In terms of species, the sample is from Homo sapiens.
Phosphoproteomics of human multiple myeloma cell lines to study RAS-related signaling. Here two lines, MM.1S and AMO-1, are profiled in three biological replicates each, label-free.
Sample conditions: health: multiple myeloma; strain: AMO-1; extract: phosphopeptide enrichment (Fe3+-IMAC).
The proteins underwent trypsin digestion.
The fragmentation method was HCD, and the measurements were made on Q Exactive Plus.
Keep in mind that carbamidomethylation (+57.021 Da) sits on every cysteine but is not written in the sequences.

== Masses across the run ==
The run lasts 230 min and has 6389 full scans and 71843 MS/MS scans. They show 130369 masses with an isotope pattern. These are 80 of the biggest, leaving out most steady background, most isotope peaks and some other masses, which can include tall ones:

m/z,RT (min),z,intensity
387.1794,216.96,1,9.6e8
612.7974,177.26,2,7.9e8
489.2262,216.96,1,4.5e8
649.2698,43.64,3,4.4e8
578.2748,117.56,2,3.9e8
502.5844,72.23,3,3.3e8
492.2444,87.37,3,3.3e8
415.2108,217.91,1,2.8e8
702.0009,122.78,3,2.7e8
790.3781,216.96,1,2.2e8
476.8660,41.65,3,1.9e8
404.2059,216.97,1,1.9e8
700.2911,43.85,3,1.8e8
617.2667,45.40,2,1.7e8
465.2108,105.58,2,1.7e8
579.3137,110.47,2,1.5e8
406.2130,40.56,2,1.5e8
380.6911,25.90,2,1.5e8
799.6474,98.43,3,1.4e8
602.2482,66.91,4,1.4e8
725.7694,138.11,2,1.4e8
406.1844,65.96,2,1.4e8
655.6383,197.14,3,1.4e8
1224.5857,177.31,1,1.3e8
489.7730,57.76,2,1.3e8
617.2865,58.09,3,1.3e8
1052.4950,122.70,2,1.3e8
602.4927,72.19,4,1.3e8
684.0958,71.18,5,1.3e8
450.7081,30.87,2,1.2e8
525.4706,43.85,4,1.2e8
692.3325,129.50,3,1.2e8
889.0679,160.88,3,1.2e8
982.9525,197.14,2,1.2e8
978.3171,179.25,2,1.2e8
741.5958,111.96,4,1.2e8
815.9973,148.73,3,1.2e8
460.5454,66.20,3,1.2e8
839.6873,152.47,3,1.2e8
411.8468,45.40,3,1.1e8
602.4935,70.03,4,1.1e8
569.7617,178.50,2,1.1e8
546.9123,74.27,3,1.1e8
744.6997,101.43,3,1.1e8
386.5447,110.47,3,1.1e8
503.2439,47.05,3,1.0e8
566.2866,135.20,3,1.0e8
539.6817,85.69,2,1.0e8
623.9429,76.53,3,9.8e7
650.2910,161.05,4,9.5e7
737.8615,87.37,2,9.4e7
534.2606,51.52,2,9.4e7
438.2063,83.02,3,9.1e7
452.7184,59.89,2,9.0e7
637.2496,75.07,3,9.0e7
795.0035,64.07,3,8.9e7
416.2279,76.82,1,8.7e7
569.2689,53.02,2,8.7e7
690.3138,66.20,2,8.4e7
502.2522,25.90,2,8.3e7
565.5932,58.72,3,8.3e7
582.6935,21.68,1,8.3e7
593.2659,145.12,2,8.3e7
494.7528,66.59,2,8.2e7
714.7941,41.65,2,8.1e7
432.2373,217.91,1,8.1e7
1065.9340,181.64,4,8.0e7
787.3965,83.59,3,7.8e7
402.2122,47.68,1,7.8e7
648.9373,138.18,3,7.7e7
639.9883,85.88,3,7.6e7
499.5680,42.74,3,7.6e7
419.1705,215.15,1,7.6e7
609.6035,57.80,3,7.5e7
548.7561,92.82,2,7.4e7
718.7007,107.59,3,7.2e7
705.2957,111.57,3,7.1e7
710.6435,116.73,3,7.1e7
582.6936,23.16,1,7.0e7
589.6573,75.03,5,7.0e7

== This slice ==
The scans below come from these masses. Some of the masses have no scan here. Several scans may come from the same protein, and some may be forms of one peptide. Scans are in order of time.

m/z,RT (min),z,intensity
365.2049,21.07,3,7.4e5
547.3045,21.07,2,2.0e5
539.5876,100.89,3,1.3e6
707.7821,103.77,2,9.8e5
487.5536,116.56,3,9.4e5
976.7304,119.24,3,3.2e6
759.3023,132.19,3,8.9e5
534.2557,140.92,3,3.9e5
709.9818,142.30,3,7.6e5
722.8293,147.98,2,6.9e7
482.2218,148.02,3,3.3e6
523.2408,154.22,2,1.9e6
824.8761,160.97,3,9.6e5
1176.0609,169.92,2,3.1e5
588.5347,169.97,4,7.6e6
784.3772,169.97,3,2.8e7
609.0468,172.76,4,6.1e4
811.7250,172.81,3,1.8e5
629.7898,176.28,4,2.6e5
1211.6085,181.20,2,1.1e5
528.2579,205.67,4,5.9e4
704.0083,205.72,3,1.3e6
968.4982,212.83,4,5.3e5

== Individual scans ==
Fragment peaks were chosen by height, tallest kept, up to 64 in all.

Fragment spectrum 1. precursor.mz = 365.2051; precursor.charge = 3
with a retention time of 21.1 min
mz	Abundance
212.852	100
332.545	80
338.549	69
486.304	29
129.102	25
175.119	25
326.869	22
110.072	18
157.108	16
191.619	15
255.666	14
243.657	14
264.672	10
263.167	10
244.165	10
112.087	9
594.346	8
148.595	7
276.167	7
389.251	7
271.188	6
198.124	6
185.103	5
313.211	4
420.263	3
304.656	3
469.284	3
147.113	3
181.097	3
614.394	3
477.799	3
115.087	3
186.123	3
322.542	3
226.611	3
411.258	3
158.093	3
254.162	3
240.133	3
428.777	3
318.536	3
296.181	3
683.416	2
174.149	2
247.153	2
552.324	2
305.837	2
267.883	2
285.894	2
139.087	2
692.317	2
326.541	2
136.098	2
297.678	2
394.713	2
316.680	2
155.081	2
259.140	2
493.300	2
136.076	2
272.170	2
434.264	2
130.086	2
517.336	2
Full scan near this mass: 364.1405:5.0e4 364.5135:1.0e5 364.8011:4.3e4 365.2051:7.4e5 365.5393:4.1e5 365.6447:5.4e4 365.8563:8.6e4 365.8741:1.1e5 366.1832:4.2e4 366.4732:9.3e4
Identified fragments:
175.119	y1
276.167	y2
389.251	y3
486.304	y4
243.657	y4^2
614.394	y5
313.211	b2
157.108	b2^2
304.656	b4^2
158.093	y1-NH3
259.140	y2-NH3
186.123	y3-H2O^2
683.416	y6-H3PO4
420.263	y7-H3PO4^2
296.181	b2-NH3
148.595	b2-NH3^2
191.619	b3-H3PO4^2
255.666	b4-H3PO4^2
411.258	b7-H3PO4^2
332.545	parent-H3PO4^3
112.087	immonium R-NH3
Peptide matches: {"RRS(+79.97)KPLTR": 0.99}

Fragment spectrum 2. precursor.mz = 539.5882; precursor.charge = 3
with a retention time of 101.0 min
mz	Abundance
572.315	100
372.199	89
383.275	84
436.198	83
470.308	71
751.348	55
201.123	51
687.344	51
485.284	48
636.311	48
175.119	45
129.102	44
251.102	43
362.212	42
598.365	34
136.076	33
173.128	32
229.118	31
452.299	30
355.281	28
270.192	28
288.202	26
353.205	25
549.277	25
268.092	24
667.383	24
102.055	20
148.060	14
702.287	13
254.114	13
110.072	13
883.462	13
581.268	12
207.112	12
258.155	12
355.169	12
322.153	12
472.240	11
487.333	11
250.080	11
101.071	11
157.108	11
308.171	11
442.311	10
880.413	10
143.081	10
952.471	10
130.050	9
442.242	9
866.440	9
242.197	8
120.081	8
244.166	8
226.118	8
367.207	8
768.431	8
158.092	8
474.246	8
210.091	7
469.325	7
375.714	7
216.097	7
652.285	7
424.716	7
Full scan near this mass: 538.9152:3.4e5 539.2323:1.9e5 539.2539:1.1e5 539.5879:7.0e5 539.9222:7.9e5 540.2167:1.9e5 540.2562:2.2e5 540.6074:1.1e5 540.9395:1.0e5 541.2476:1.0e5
Identified fragments:
175.119	y1
322.153	y2
436.198	y3
549.277	y4
636.311	y5
751.348	y6
270.192	b2
383.275	b3
470.308	b4
598.365	b5
157.108	y1-H2O
158.092	y1-NH3
258.155	y2-CH4SO
372.199	y3-CH4SO
210.091	y3-NH3^2
485.284	y4-CH4SO
572.315	y5-CH4SO
687.344	y6-CH4SO
452.299	b4-H2O
667.383	b6-H3PO4
768.431	b7-H3PO4
883.462	b8-H3PO4
442.242	b8-H3PO4^2
242.197	a2
355.281	a3
442.311	a4
101.071	immonium Q
Peptide matches: {"RILSQS(+79.97)TDSLNM(+15.99)R": 0.85, "RILSQST(+79.97)DSLNM(+15.99)R": 0.15}
Too few site-determining ions to place the modification firmly.

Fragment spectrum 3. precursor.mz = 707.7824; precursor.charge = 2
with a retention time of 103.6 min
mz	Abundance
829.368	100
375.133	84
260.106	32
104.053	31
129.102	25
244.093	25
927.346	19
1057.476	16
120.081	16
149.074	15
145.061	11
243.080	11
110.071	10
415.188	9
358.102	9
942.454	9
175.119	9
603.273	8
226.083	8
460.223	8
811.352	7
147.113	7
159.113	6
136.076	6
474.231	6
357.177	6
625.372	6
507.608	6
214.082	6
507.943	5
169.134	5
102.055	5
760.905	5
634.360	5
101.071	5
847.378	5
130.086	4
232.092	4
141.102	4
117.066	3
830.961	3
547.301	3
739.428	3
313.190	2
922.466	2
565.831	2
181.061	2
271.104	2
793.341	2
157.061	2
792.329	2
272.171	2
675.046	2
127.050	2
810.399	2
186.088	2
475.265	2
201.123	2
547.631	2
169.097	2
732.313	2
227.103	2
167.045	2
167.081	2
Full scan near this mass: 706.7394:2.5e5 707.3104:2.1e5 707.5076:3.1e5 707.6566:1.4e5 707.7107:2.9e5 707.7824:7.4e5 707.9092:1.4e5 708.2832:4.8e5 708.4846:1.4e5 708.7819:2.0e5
Identified fragments:
175.119	y1
927.346	y7
260.106	b2
375.133	b3
474.231	y4-H3PO4
603.273	y5-H3PO4
732.313	y6-H3PO4
829.368	y7-H3PO4
415.188	y7-H3PO4^2
942.454	y8-H3PO4
1057.476	y9-H3PO4
243.080	b2-NH3
358.102	b3-NH3
227.103	PE internal
244.093	QD internal
357.177	QDI internal
101.071	immonium Q
102.055	immonium E
104.053	immonium M
Peptide matches: {"MQDIPEETES(+79.97)R": 0.60, "MQDIPEET(+79.97)ESR": 0.40}
Too few site-determining ions to place the modification firmly.

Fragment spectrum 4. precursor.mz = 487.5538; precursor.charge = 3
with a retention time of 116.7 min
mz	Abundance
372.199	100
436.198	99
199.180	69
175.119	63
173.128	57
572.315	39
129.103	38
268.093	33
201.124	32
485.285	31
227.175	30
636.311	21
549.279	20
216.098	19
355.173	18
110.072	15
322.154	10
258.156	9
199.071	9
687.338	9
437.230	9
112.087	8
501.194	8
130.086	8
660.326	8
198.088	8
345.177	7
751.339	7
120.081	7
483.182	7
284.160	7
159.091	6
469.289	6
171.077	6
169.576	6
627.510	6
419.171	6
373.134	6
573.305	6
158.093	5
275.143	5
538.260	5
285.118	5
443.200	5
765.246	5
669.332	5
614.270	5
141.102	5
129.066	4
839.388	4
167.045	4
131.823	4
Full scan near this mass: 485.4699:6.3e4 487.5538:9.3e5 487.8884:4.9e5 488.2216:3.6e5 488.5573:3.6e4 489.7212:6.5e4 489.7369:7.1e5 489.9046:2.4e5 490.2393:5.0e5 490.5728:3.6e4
Identified fragments:
175.119	y1
322.154	y2
436.198	y3
549.279	y4
275.143	y4^2
636.311	y5
751.339	y6
227.175	b2
158.093	y1-NH3
258.156	y2-CH4SO
372.199	y3-CH4SO
419.171	y3-NH3
485.285	y4-CH4SO
572.315	y5-CH4SO
687.338	y6-CH4SO
501.194	y8-H2O^2
199.180	a2
112.087	immonium R-NH3
Peptide matches: {"ILSQS(+79.97)TDSLNM(+15.99)R": 0.45, "ILS(+79.97)QSTDSLNM(+15.99)R": 0.30, "ILSQST(+79.97)DSLNM(+15.99)R": 0.20}
Too few site-determining ions to place the modification firmly.

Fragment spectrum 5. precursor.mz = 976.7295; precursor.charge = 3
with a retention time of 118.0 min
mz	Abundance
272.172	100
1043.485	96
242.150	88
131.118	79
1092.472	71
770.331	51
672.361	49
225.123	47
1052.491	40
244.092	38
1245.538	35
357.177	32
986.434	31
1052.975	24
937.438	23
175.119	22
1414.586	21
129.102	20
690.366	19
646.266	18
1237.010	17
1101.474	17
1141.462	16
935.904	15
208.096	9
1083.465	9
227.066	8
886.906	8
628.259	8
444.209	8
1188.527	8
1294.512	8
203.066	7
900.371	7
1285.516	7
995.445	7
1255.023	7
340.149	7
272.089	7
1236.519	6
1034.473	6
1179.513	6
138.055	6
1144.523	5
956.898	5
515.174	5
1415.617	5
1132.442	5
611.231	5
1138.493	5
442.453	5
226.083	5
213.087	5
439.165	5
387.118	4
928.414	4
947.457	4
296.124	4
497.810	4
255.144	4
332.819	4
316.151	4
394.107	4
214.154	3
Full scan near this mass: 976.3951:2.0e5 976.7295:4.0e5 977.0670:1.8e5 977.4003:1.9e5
Identified fragments:
175.119	y1
272.172	y2
439.165	y3
770.331	y6
1141.462	y20^2
242.150	b2
357.177	b3
444.209	b4
646.266	b6
255.144	y2-NH3
672.361	y6-H3PO4
935.904	y17-H3PO4^2
986.434	y18-H3PO4^2
1092.472	y20-H3PO4^2
1237.010	y23-H3PO4^2
225.123	b2-NH3
340.149	b3-NH3
628.259	b6-H2O
214.154	a2
203.066	DS internal
213.087	DP internal
244.092	QD internal
Peptide matches: {"LQDSSDPDTGSEEEGSSRLS(+79.97)PPHS(+79.97)PR with an M+1 precursor": 0.70, "LQDSSDPDTGSEEEGSS(+79.97)RLSPPHS(+79.97)PR with an M+1 precursor": 0.05, "LQDSSDPDTGSEEEGS(+79.97)SRLSPPHS(+79.97)PR with an M+1 precursor": 0.05, "LQDSSDPDTGS(+79.97)EEEGSSRLSPPHS(+79.97)PR with an M+1 precursor": 0.05}
Too few site-determining ions to place the modification firmly.

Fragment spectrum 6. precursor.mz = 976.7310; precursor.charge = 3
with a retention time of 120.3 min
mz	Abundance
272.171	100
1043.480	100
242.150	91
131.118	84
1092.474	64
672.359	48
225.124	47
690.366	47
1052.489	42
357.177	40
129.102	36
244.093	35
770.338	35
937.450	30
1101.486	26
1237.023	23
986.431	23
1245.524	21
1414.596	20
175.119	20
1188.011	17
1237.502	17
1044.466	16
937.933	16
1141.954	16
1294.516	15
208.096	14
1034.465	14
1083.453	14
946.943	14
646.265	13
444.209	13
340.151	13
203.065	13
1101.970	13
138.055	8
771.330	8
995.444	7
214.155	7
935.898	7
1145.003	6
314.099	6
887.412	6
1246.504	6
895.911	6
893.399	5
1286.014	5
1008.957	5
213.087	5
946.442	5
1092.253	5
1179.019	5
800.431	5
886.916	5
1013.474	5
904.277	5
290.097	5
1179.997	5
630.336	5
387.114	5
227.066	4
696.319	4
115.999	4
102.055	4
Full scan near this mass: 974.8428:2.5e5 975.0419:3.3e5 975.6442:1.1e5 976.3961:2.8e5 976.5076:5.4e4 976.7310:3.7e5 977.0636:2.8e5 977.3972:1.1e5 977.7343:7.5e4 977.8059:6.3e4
Identified fragments:
175.119	y1
272.171	y2
770.338	y6
1286.014	y23^2
242.150	b2
357.177	b3
444.209	b4
646.265	b6
672.359	y6-H3PO4
935.898	y17-H3PO4^2
986.431	y18-H3PO4^2
1092.474	y20-H3PO4^2
1237.023	y23-H3PO4^2
1294.516	y24-H3PO4^2
225.124	b2-NH3
340.151	b3-NH3
214.155	a2
203.065	DS internal
213.087	DP internal
244.093	QD internal
290.097	DSS internal
102.055	immonium E
Peptide matches: {"LQDSSDPDTGSEEEGSSRLS(+79.97)PPHS(+79.97)PR with an M+1 precursor": 0.30, "LQDSSDPDTGS(+79.97)EEEGSSRLSPPHS(+79.97)PR with an M+1 precursor": 0.20, "LQDSS(+79.97)DPDTGSEEEGSSRLSPPHS(+79.97)PR with an M+1 precursor": 0.10, "LQDSSDPDT(+79.97)GSEEEGSSRLSPPHS(+79.97)PR with an M+1 precursor": 0.10}
Too few site-determining ions to place the modification firmly.

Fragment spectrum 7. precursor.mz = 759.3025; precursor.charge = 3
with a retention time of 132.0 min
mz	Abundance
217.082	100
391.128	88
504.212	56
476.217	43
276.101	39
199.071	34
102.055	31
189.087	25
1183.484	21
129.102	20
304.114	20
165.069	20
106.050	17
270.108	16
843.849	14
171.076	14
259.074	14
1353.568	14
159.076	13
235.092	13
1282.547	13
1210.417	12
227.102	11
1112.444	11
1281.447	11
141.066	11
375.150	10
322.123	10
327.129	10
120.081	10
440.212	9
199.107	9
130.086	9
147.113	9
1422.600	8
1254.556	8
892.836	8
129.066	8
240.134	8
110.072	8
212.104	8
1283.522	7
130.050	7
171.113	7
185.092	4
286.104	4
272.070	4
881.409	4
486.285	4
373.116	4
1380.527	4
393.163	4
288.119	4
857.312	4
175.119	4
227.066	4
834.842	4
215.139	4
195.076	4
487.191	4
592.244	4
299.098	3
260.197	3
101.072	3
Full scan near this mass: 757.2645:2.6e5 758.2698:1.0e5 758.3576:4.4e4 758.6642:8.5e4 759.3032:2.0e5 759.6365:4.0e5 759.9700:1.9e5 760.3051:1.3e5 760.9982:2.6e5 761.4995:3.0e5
Identified fragments:
106.050	y1
235.092	y2
322.123	y3
393.163	y4
276.101	b2
391.128	b3
504.212	b4
857.312	b14^2
892.836	b15^2
217.082	y2-H2O
304.114	y3-H2O
375.150	y4-H2O
212.104	b2-CH4SO
259.074	b2-NH3
327.129	b3-CH4SO
373.116	b3-H2O
440.212	b4-CH4SO
487.191	b4-NH3
843.849	b15-H3PO4^2
476.217	a4
141.066	AS-H2O internal
159.076	AS internal
171.113	AV internal
199.107	PE-CO internal
227.102	PE internal
270.108	ASE-H2O internal
288.119	ASE internal
101.072	immonium Q
102.055	immonium E
Peptide matches: {"M(+15.99)QDIPEETES(+79.97)RDGEAVASES": 0.55, "M(+15.99)QDIPEET(+79.97)ESRDGEAVASES": 0.30}
Too few site-determining ions to place the modification firmly.

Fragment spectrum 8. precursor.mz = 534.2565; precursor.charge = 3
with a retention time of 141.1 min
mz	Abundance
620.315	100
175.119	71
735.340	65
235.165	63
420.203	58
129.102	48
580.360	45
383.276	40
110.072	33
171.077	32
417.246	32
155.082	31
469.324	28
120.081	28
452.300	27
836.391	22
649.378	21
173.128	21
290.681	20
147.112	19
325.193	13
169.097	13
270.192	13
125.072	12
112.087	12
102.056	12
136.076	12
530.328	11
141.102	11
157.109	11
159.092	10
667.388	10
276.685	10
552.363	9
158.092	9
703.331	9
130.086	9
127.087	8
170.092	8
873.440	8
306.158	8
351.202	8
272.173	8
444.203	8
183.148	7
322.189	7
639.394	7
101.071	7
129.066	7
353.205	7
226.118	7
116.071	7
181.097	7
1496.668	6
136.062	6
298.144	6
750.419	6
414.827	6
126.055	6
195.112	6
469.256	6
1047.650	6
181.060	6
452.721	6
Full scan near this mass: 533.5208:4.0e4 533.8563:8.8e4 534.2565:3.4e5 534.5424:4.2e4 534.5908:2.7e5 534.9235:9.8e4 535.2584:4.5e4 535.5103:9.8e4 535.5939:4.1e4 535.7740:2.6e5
Compared with scan 2, the neutral mass is about 16.00 Da lighter. Shared peaks include that scan's b2, b3 and y1. Moved by the same mass: scan 2's y2 to 306.158, y3 to 420.203, y5 to 620.315, y6 to 735.340.
Identified fragments:
175.119	y1
306.158	y2
420.203	y3
620.315	y5
735.340	y6
836.391	y7
270.192	b2
383.276	b3
157.109	y1-H2O
158.092	y1-NH3
127.087	b2-NH3^2
452.300	b4-H3PO4
580.360	b5-H3PO4
290.681	b5-H3PO4^2
667.388	b6-H3PO4
101.071	immonium Q
112.087	immonium R-NH3
Peptide matches: {"RILS(+79.97)QSTDSLNMR": 0.98}

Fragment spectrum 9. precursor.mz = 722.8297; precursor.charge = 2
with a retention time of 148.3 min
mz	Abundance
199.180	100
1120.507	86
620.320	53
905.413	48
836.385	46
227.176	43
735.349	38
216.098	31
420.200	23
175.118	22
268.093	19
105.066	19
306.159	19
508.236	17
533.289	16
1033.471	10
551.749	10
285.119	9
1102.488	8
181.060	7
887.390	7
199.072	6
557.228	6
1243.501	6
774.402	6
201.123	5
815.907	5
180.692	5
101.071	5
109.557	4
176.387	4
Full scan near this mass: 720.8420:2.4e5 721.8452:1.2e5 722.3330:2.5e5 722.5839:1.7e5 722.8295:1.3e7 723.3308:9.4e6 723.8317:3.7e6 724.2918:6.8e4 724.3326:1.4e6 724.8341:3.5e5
Against scan 8, this peptide measures about 156.10 Da lighter. Recurring here: that scan's y1, y2, y3, y5, y6 and y7. Shifted by that mass: that scan's b3 to 227.176 (b2 here).
Identified fragments:
175.118	y1
306.159	y2
420.200	y3
533.289	y4
620.320	y5
735.349	y6
836.385	y7
227.176	b2
905.413	y8-H3PO4
1033.471	y9-H3PO4
557.228	y9-H2O^2
1120.507	y10-H3PO4
199.180	a2
201.123	LS internal
216.098	SQ internal
101.071	immonium Q
Peptide matches: {"ILSQS(+79.97)TDSLNMR": 0.95}

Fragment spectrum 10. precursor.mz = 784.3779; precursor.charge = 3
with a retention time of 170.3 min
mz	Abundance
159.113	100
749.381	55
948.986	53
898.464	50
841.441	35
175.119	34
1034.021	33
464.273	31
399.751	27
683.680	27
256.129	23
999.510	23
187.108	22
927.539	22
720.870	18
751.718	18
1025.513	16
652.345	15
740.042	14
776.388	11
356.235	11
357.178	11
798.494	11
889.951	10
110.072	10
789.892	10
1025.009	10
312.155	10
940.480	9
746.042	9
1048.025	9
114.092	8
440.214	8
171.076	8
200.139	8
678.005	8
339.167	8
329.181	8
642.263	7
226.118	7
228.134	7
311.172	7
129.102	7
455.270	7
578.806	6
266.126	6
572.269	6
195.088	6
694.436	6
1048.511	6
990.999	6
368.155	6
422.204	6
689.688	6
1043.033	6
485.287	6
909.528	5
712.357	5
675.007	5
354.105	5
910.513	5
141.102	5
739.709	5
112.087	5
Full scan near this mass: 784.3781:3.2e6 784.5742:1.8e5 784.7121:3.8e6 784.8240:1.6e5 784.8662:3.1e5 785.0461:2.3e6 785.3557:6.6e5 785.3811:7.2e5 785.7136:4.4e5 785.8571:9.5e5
Identified fragments:
175.119	y1
356.235	y6^2
798.494	y7
399.751	y7^2
927.539	y8
464.273	y8^2
578.806	y10^2
652.345	y11^2
720.870	y12^2
749.381	y13^2
841.441	y15^2
898.464	y16^2
948.986	y17^2
999.510	y18^2
187.108	b2
354.105	b3
694.436	y6-NH3
909.528	y8-H2O
910.513	y8-NH3
455.270	y8-H2O^2
712.357	y12-NH3^2
776.388	y14-NH3^2
889.951	y16-NH3^2
940.480	y17-NH3^2
990.999	y18-NH3^2
1034.021	y19-H3PO4^2
256.129	b3-H3PO4
357.178	b4-H3PO4
572.269	b6-H3PO4
159.113	a2
751.718	parent-H3PO4^3
195.088	GH internal
200.139	NI-CO internal
228.134	NI internal
266.126	AGH internal
311.172	TNI-H2O internal
329.181	TNI internal
110.072	immonium H
112.087	immonium R-NH3
Peptide matches: {"SVS(+79.97)TTNIAGHFNDESPLGLRR": 0.98}

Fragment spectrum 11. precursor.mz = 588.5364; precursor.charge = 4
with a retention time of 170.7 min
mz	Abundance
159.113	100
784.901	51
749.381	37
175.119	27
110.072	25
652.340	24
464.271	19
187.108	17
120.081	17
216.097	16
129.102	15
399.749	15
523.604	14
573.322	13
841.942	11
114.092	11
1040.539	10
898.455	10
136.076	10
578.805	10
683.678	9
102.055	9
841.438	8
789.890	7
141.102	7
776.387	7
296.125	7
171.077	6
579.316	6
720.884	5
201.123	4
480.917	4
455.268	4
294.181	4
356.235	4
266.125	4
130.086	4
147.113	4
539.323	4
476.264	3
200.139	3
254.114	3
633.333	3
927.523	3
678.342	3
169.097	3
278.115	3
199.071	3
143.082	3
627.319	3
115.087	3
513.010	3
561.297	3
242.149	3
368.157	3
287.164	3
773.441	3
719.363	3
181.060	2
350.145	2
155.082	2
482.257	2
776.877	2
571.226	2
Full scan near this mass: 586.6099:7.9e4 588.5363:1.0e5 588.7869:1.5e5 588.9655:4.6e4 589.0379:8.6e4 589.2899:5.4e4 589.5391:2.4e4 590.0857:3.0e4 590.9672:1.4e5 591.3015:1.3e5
The same neutral mass as scan 10, at another charge and at about the same time. Recurring here: that scan's y7^2, y8, y8^2, y10^2, y11^2, y13^2, y15^2 and y16^2.
Identified fragments:
175.119	y1
356.235	y6^2
399.749	y7^2
927.523	y8
464.271	y8^2
578.805	y10^2
652.340	y11^2
480.917	y12^3
749.381	y13^2
784.901	y14^2
523.604	y14^3
841.438	y15^2
561.297	y15^3
898.455	y16^2
187.108	b2
455.268	y8-H2O^2
776.387	y14-NH3^2
169.097	b2-H2O
159.113	a2
216.097	TN internal
242.149	IAG internal
266.125	AGH internal
102.055	immonium E
110.072	immonium H
120.081	immonium F
841.942	y15^2 13C
Peptide matches: {"SVS(+79.97)TTNIAGHFNDESPLGLRR": 0.60, "SVST(+79.97)TNIAGHFNDESPLGLRR": 0.20, "SVSTT(+79.97)NIAGHFNDESPLGLRR": 0.15}
Too few site-determining ions to place the modification firmly.

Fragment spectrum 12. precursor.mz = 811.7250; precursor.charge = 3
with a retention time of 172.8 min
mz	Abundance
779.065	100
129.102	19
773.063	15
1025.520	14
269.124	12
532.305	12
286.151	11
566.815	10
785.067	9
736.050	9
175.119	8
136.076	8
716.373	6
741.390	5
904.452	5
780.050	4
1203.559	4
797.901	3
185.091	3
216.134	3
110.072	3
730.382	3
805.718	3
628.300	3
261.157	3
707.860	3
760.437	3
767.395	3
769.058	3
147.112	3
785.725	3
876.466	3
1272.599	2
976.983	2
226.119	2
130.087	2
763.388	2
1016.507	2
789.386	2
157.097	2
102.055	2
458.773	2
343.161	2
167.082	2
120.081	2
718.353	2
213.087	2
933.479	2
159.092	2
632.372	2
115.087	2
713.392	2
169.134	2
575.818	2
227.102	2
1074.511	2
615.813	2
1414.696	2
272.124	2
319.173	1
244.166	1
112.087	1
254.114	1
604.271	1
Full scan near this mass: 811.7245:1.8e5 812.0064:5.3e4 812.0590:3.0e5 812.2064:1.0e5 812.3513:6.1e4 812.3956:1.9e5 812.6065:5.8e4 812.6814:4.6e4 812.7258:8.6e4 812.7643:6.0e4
Identified fragments:
175.119	y1
319.173	y3
632.372	y6
760.437	y7
458.773	y8^2
532.305	y9^2
1074.511	y19^2
286.151	b2
628.300	b6
741.390	b7
904.452	b8
1203.559	b11
566.815	y10-H3PO4^2
716.373	y13-H3PO4^2
797.901	y14-H3PO4^2
933.479	y17-H3PO4^2
1025.520	y19-H3PO4^2
269.124	b2-NH3
102.055	a1
713.392	a7
779.065	parent-H3PO4^3
805.718	parent-H2O^3
157.097	PS-CO internal
167.082	PS-H2O internal
185.091	PS internal
254.114	PSS-H2O internal
272.124	PSS internal
343.161	PSSA internal
112.087	immonium R-NH3
120.081	immonium F
136.076	immonium Y
Peptide matches: {"ERPSSAIYPSDS(+79.97)FRQSLLGSR": 0.95}

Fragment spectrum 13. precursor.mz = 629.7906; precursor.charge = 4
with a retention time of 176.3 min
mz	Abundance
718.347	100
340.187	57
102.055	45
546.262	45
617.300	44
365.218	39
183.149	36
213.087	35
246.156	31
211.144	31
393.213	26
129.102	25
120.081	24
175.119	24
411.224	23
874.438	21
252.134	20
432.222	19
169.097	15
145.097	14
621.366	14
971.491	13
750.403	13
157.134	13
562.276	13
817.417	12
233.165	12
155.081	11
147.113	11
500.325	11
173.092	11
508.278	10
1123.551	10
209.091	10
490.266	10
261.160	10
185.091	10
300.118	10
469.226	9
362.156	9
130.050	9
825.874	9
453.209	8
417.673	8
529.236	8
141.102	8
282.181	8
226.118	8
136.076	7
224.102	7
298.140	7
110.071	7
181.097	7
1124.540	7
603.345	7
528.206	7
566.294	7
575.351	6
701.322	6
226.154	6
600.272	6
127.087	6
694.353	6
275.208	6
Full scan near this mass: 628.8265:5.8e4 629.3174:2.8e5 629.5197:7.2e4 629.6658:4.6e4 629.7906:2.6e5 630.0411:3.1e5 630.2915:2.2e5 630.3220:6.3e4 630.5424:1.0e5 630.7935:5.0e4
Identified fragments:
175.119	y1
246.156	y2
432.222	y4
546.262	y5
617.300	y6
718.347	y7
817.417	y8
874.438	y9
971.491	y10
298.140	b3
411.224	b4
508.278	b5
621.366	b6
750.403	b7
529.236	y5-NH3
600.272	y6-NH3
701.322	y7-NH3
209.091	b2-H2O
393.213	b4-H2O
490.266	b5-H2O
603.345	b6-H2O
102.055	a1
127.087	PG-CO internal
141.102	PA-CO internal
145.097	TA-CO internal
155.081	PG internal
169.097	PA internal
173.092	TA internal
183.149	LP-CO internal
185.091	PD-CO internal
211.144	LP internal
213.087	PD internal
282.181	PAL internal
300.118	PDS internal
340.187	PLE internal
528.206	PDSGGN internal
Peptide matches: {"EPALPLEPDSGGNTS(+79.97)PGVTANGEAR": 0.55, "EPALPLEPDS(+79.97)GGNTSPGVTANGEAR": 0.30, "EPALPLEPDSGGNT(+79.97)SPGVTANGEAR": 0.15}
Too few site-determining ions to place the modification firmly.

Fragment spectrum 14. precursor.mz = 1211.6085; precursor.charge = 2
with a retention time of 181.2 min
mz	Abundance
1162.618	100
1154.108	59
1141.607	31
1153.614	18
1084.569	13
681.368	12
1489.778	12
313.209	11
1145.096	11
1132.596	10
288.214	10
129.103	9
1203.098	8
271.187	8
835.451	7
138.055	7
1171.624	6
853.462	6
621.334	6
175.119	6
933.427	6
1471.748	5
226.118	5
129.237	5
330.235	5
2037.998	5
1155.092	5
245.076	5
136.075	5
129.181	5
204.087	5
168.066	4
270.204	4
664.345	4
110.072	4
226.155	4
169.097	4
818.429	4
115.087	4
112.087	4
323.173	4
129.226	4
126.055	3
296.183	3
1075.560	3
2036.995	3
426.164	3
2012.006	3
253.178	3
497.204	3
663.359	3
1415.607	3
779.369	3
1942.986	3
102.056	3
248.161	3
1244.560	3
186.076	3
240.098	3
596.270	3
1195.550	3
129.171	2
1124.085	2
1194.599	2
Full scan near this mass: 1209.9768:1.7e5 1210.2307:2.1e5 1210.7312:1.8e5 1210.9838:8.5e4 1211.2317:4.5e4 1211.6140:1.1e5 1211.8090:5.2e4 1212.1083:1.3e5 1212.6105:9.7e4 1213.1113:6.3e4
Identified fragments:
175.119	y1
681.368	y6
1489.778	y13
1942.986	y18
313.209	b2
933.427	b8
663.359	y6-H2O
664.345	y6-NH3
2012.006	y19-H3PO4
1084.569	y20-H3PO4^2
296.183	b2-NH3
835.451	b8-H3PO4
1075.560	b20-H3PO4^2
1162.618	parent-H3PO4^2
1203.098	parent-NH3^2
169.097	PA internal
226.118	PQ internal
323.173	PPQ internal
112.087	immonium R-NH3
136.075	immonium Y
Peptide matches: {"RRS(+79.97)LPAGDALYLSFNPPQPSR": 0.90}

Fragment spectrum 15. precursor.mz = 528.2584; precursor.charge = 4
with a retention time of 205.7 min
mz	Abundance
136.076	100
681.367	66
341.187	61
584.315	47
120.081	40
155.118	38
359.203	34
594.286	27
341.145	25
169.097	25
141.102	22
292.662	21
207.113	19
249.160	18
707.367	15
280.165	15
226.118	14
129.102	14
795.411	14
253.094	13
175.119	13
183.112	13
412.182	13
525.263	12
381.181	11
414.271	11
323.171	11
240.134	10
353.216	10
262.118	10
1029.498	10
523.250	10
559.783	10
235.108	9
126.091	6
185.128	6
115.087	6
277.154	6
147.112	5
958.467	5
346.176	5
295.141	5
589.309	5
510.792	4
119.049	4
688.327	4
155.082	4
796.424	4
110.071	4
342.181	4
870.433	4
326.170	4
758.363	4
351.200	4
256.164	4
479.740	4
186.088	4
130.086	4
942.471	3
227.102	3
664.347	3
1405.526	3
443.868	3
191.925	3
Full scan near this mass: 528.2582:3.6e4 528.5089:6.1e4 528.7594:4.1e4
Identified fragments:
175.119	y1
359.203	y3
584.315	y5
292.662	y5^2
681.367	y6
341.187	y6^2
795.411	y7
942.471	y8
342.181	y3-NH3
664.347	y6-NH3
183.112	b2-H3PO4
280.165	b3-H3PO4
351.200	b4-H3PO4
523.250	b6-H3PO4
594.286	b7-H3PO4
707.367	b8-H3PO4
870.433	b9-H3PO4
253.094	a2
141.102	PA-CO internal
169.097	PA internal
185.128	AL internal
207.113	SF-CO internal
226.118	PQ internal
235.108	SF internal
249.160	LY-CO internal
262.118	FN internal
277.154	LY internal
323.171	PPQ internal
341.145	PAGD internal
412.182	PAGDA internal
525.263	PAGDAL internal
120.081	immonium F
136.076	immonium Y
Peptide matches: {"S(+79.97)LPAGDALYLSFNPPQPSR": 0.99}

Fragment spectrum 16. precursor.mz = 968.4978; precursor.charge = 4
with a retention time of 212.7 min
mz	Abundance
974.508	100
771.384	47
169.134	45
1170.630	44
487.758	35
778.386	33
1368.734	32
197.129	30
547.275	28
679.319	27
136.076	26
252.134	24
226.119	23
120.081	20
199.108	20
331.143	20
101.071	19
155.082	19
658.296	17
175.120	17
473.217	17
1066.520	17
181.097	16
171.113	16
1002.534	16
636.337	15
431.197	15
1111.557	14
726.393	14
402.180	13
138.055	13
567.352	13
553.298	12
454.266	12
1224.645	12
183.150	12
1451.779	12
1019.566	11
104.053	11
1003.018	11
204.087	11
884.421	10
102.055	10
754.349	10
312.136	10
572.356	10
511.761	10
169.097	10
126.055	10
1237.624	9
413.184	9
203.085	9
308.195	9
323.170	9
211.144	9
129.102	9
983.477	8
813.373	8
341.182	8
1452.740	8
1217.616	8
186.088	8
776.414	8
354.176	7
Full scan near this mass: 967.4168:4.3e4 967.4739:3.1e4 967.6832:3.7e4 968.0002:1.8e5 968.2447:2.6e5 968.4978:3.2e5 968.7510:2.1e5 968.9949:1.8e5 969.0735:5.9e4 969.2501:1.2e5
Identified fragments:
175.120	y1
679.319	y6
778.386	y7
974.508	y9
487.758	y9^2
1170.630	y11
636.337	y12^2
1368.734	y13
203.085	b2
331.143	b3
402.180	b4
473.217	b5
658.296	b7
771.384	b8
1111.557	b12
1224.645	b13
1451.779	y14-H3PO4
726.393	y14-H3PO4^2
1002.534	y20-H3PO4^2
1217.616	y24-H3PO4^2
754.349	b8-NH3
169.097	PA internal
169.134	PV-CO internal
171.113	GL internal
181.097	PT-H2O internal
183.150	IP-CO internal
186.088	GQ internal
197.129	PV internal
199.108	PT internal
211.144	IP internal
341.182	PATA internal
431.197	PTMT internal
454.266	PATAL internal
553.298	PDGLAV internal
567.352	PATALL internal
101.071	immonium Q
104.053	immonium M
Peptide matches: {"AMQAAGQIPATALLPTMTPDGLAVT(+79.97)PTPVPVVGSQMTR with an M+2 precursor": 0.85}

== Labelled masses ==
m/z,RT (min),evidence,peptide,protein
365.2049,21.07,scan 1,RRS(+79.97)KPLTR,U2AF2
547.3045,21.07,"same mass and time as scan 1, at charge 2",RRS(+79.97)KPLTR,U2AF2
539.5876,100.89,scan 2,RILSQS(+79.97)TDSLNM(+15.99)R (site uncertain),ARHGEF2
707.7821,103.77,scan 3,MQDIPEETES(+79.97)R (site uncertain),ARHGEF2
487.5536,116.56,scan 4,ILSQS(+79.97)TDSLNM(+15.99)R (site uncertain),ARHGEF2
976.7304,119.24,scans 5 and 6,LQDSSDPDTGSEEEGSSRLS(+79.97)PPHS(+79.97)PR with an M+1 precursor (site uncertain),ARHGEF2
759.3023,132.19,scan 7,M(+15.99)QDIPEETES(+79.97)RDGEAVASES (site uncertain),ARHGEF2
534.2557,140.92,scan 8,RILS(+79.97)QSTDSLNMR,ARHGEF2
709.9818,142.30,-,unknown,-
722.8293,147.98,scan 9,ILSQS(+79.97)TDSLNMR,ARHGEF2
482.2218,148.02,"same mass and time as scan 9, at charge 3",ILSQS(+79.97)TDSLNMR,ARHGEF2
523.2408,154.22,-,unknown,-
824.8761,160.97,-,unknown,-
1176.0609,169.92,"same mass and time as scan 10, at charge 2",SVS(+79.97)TTNIAGHFNDESPLGLRR,ARHGEF2
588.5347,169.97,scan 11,SVS(+79.97)TTNIAGHFNDESPLGLRR (site uncertain),ARHGEF2
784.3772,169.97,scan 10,SVS(+79.97)TTNIAGHFNDESPLGLRR,ARHGEF2
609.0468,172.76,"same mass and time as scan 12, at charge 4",ERPSSAIYPSDS(+79.97)FRQSLLGSR,ARHGEF2
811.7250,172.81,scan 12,ERPSSAIYPSDS(+79.97)FRQSLLGSR,ARHGEF2
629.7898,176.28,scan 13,EPALPLEPDSGGNTS(+79.97)PGVTANGEAR (site uncertain),ARHGEF2
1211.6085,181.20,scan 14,RRS(+79.97)LPAGDALYLSFNPPQPSR,ARHGEF2
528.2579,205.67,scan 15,S(+79.97)LPAGDALYLSFNPPQPSR,ARHGEF2
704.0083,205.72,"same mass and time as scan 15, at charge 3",S(+79.97)LPAGDALYLSFNPPQPSR,ARHGEF2
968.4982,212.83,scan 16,AMQAAGQIPATALLPTMTPDGLAVT(+79.97)PTPVPVVGSQMTR with an M+2 precursor,U2AF2

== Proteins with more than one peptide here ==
- Scans 1 and 16: 2 peptides of Splicing factor U2AF 65 kDa subunit (U2AF2, P26368). These scans cover residues 60-67 and 109-146 of its 475 residues.
- Scans 2, 3, 4, 5, 7, 8, 9, 10, 11, 12, 13, 14 and 15: 10 peptides of Rho guanine nucleotide exchange factor 2 (ARHGEF2, Q92974). These scans cover residues 118-138, 149-181, 682-706, 884-904, 937-962 and 967-986 of its 986 residues. Scan 6 may belong here too.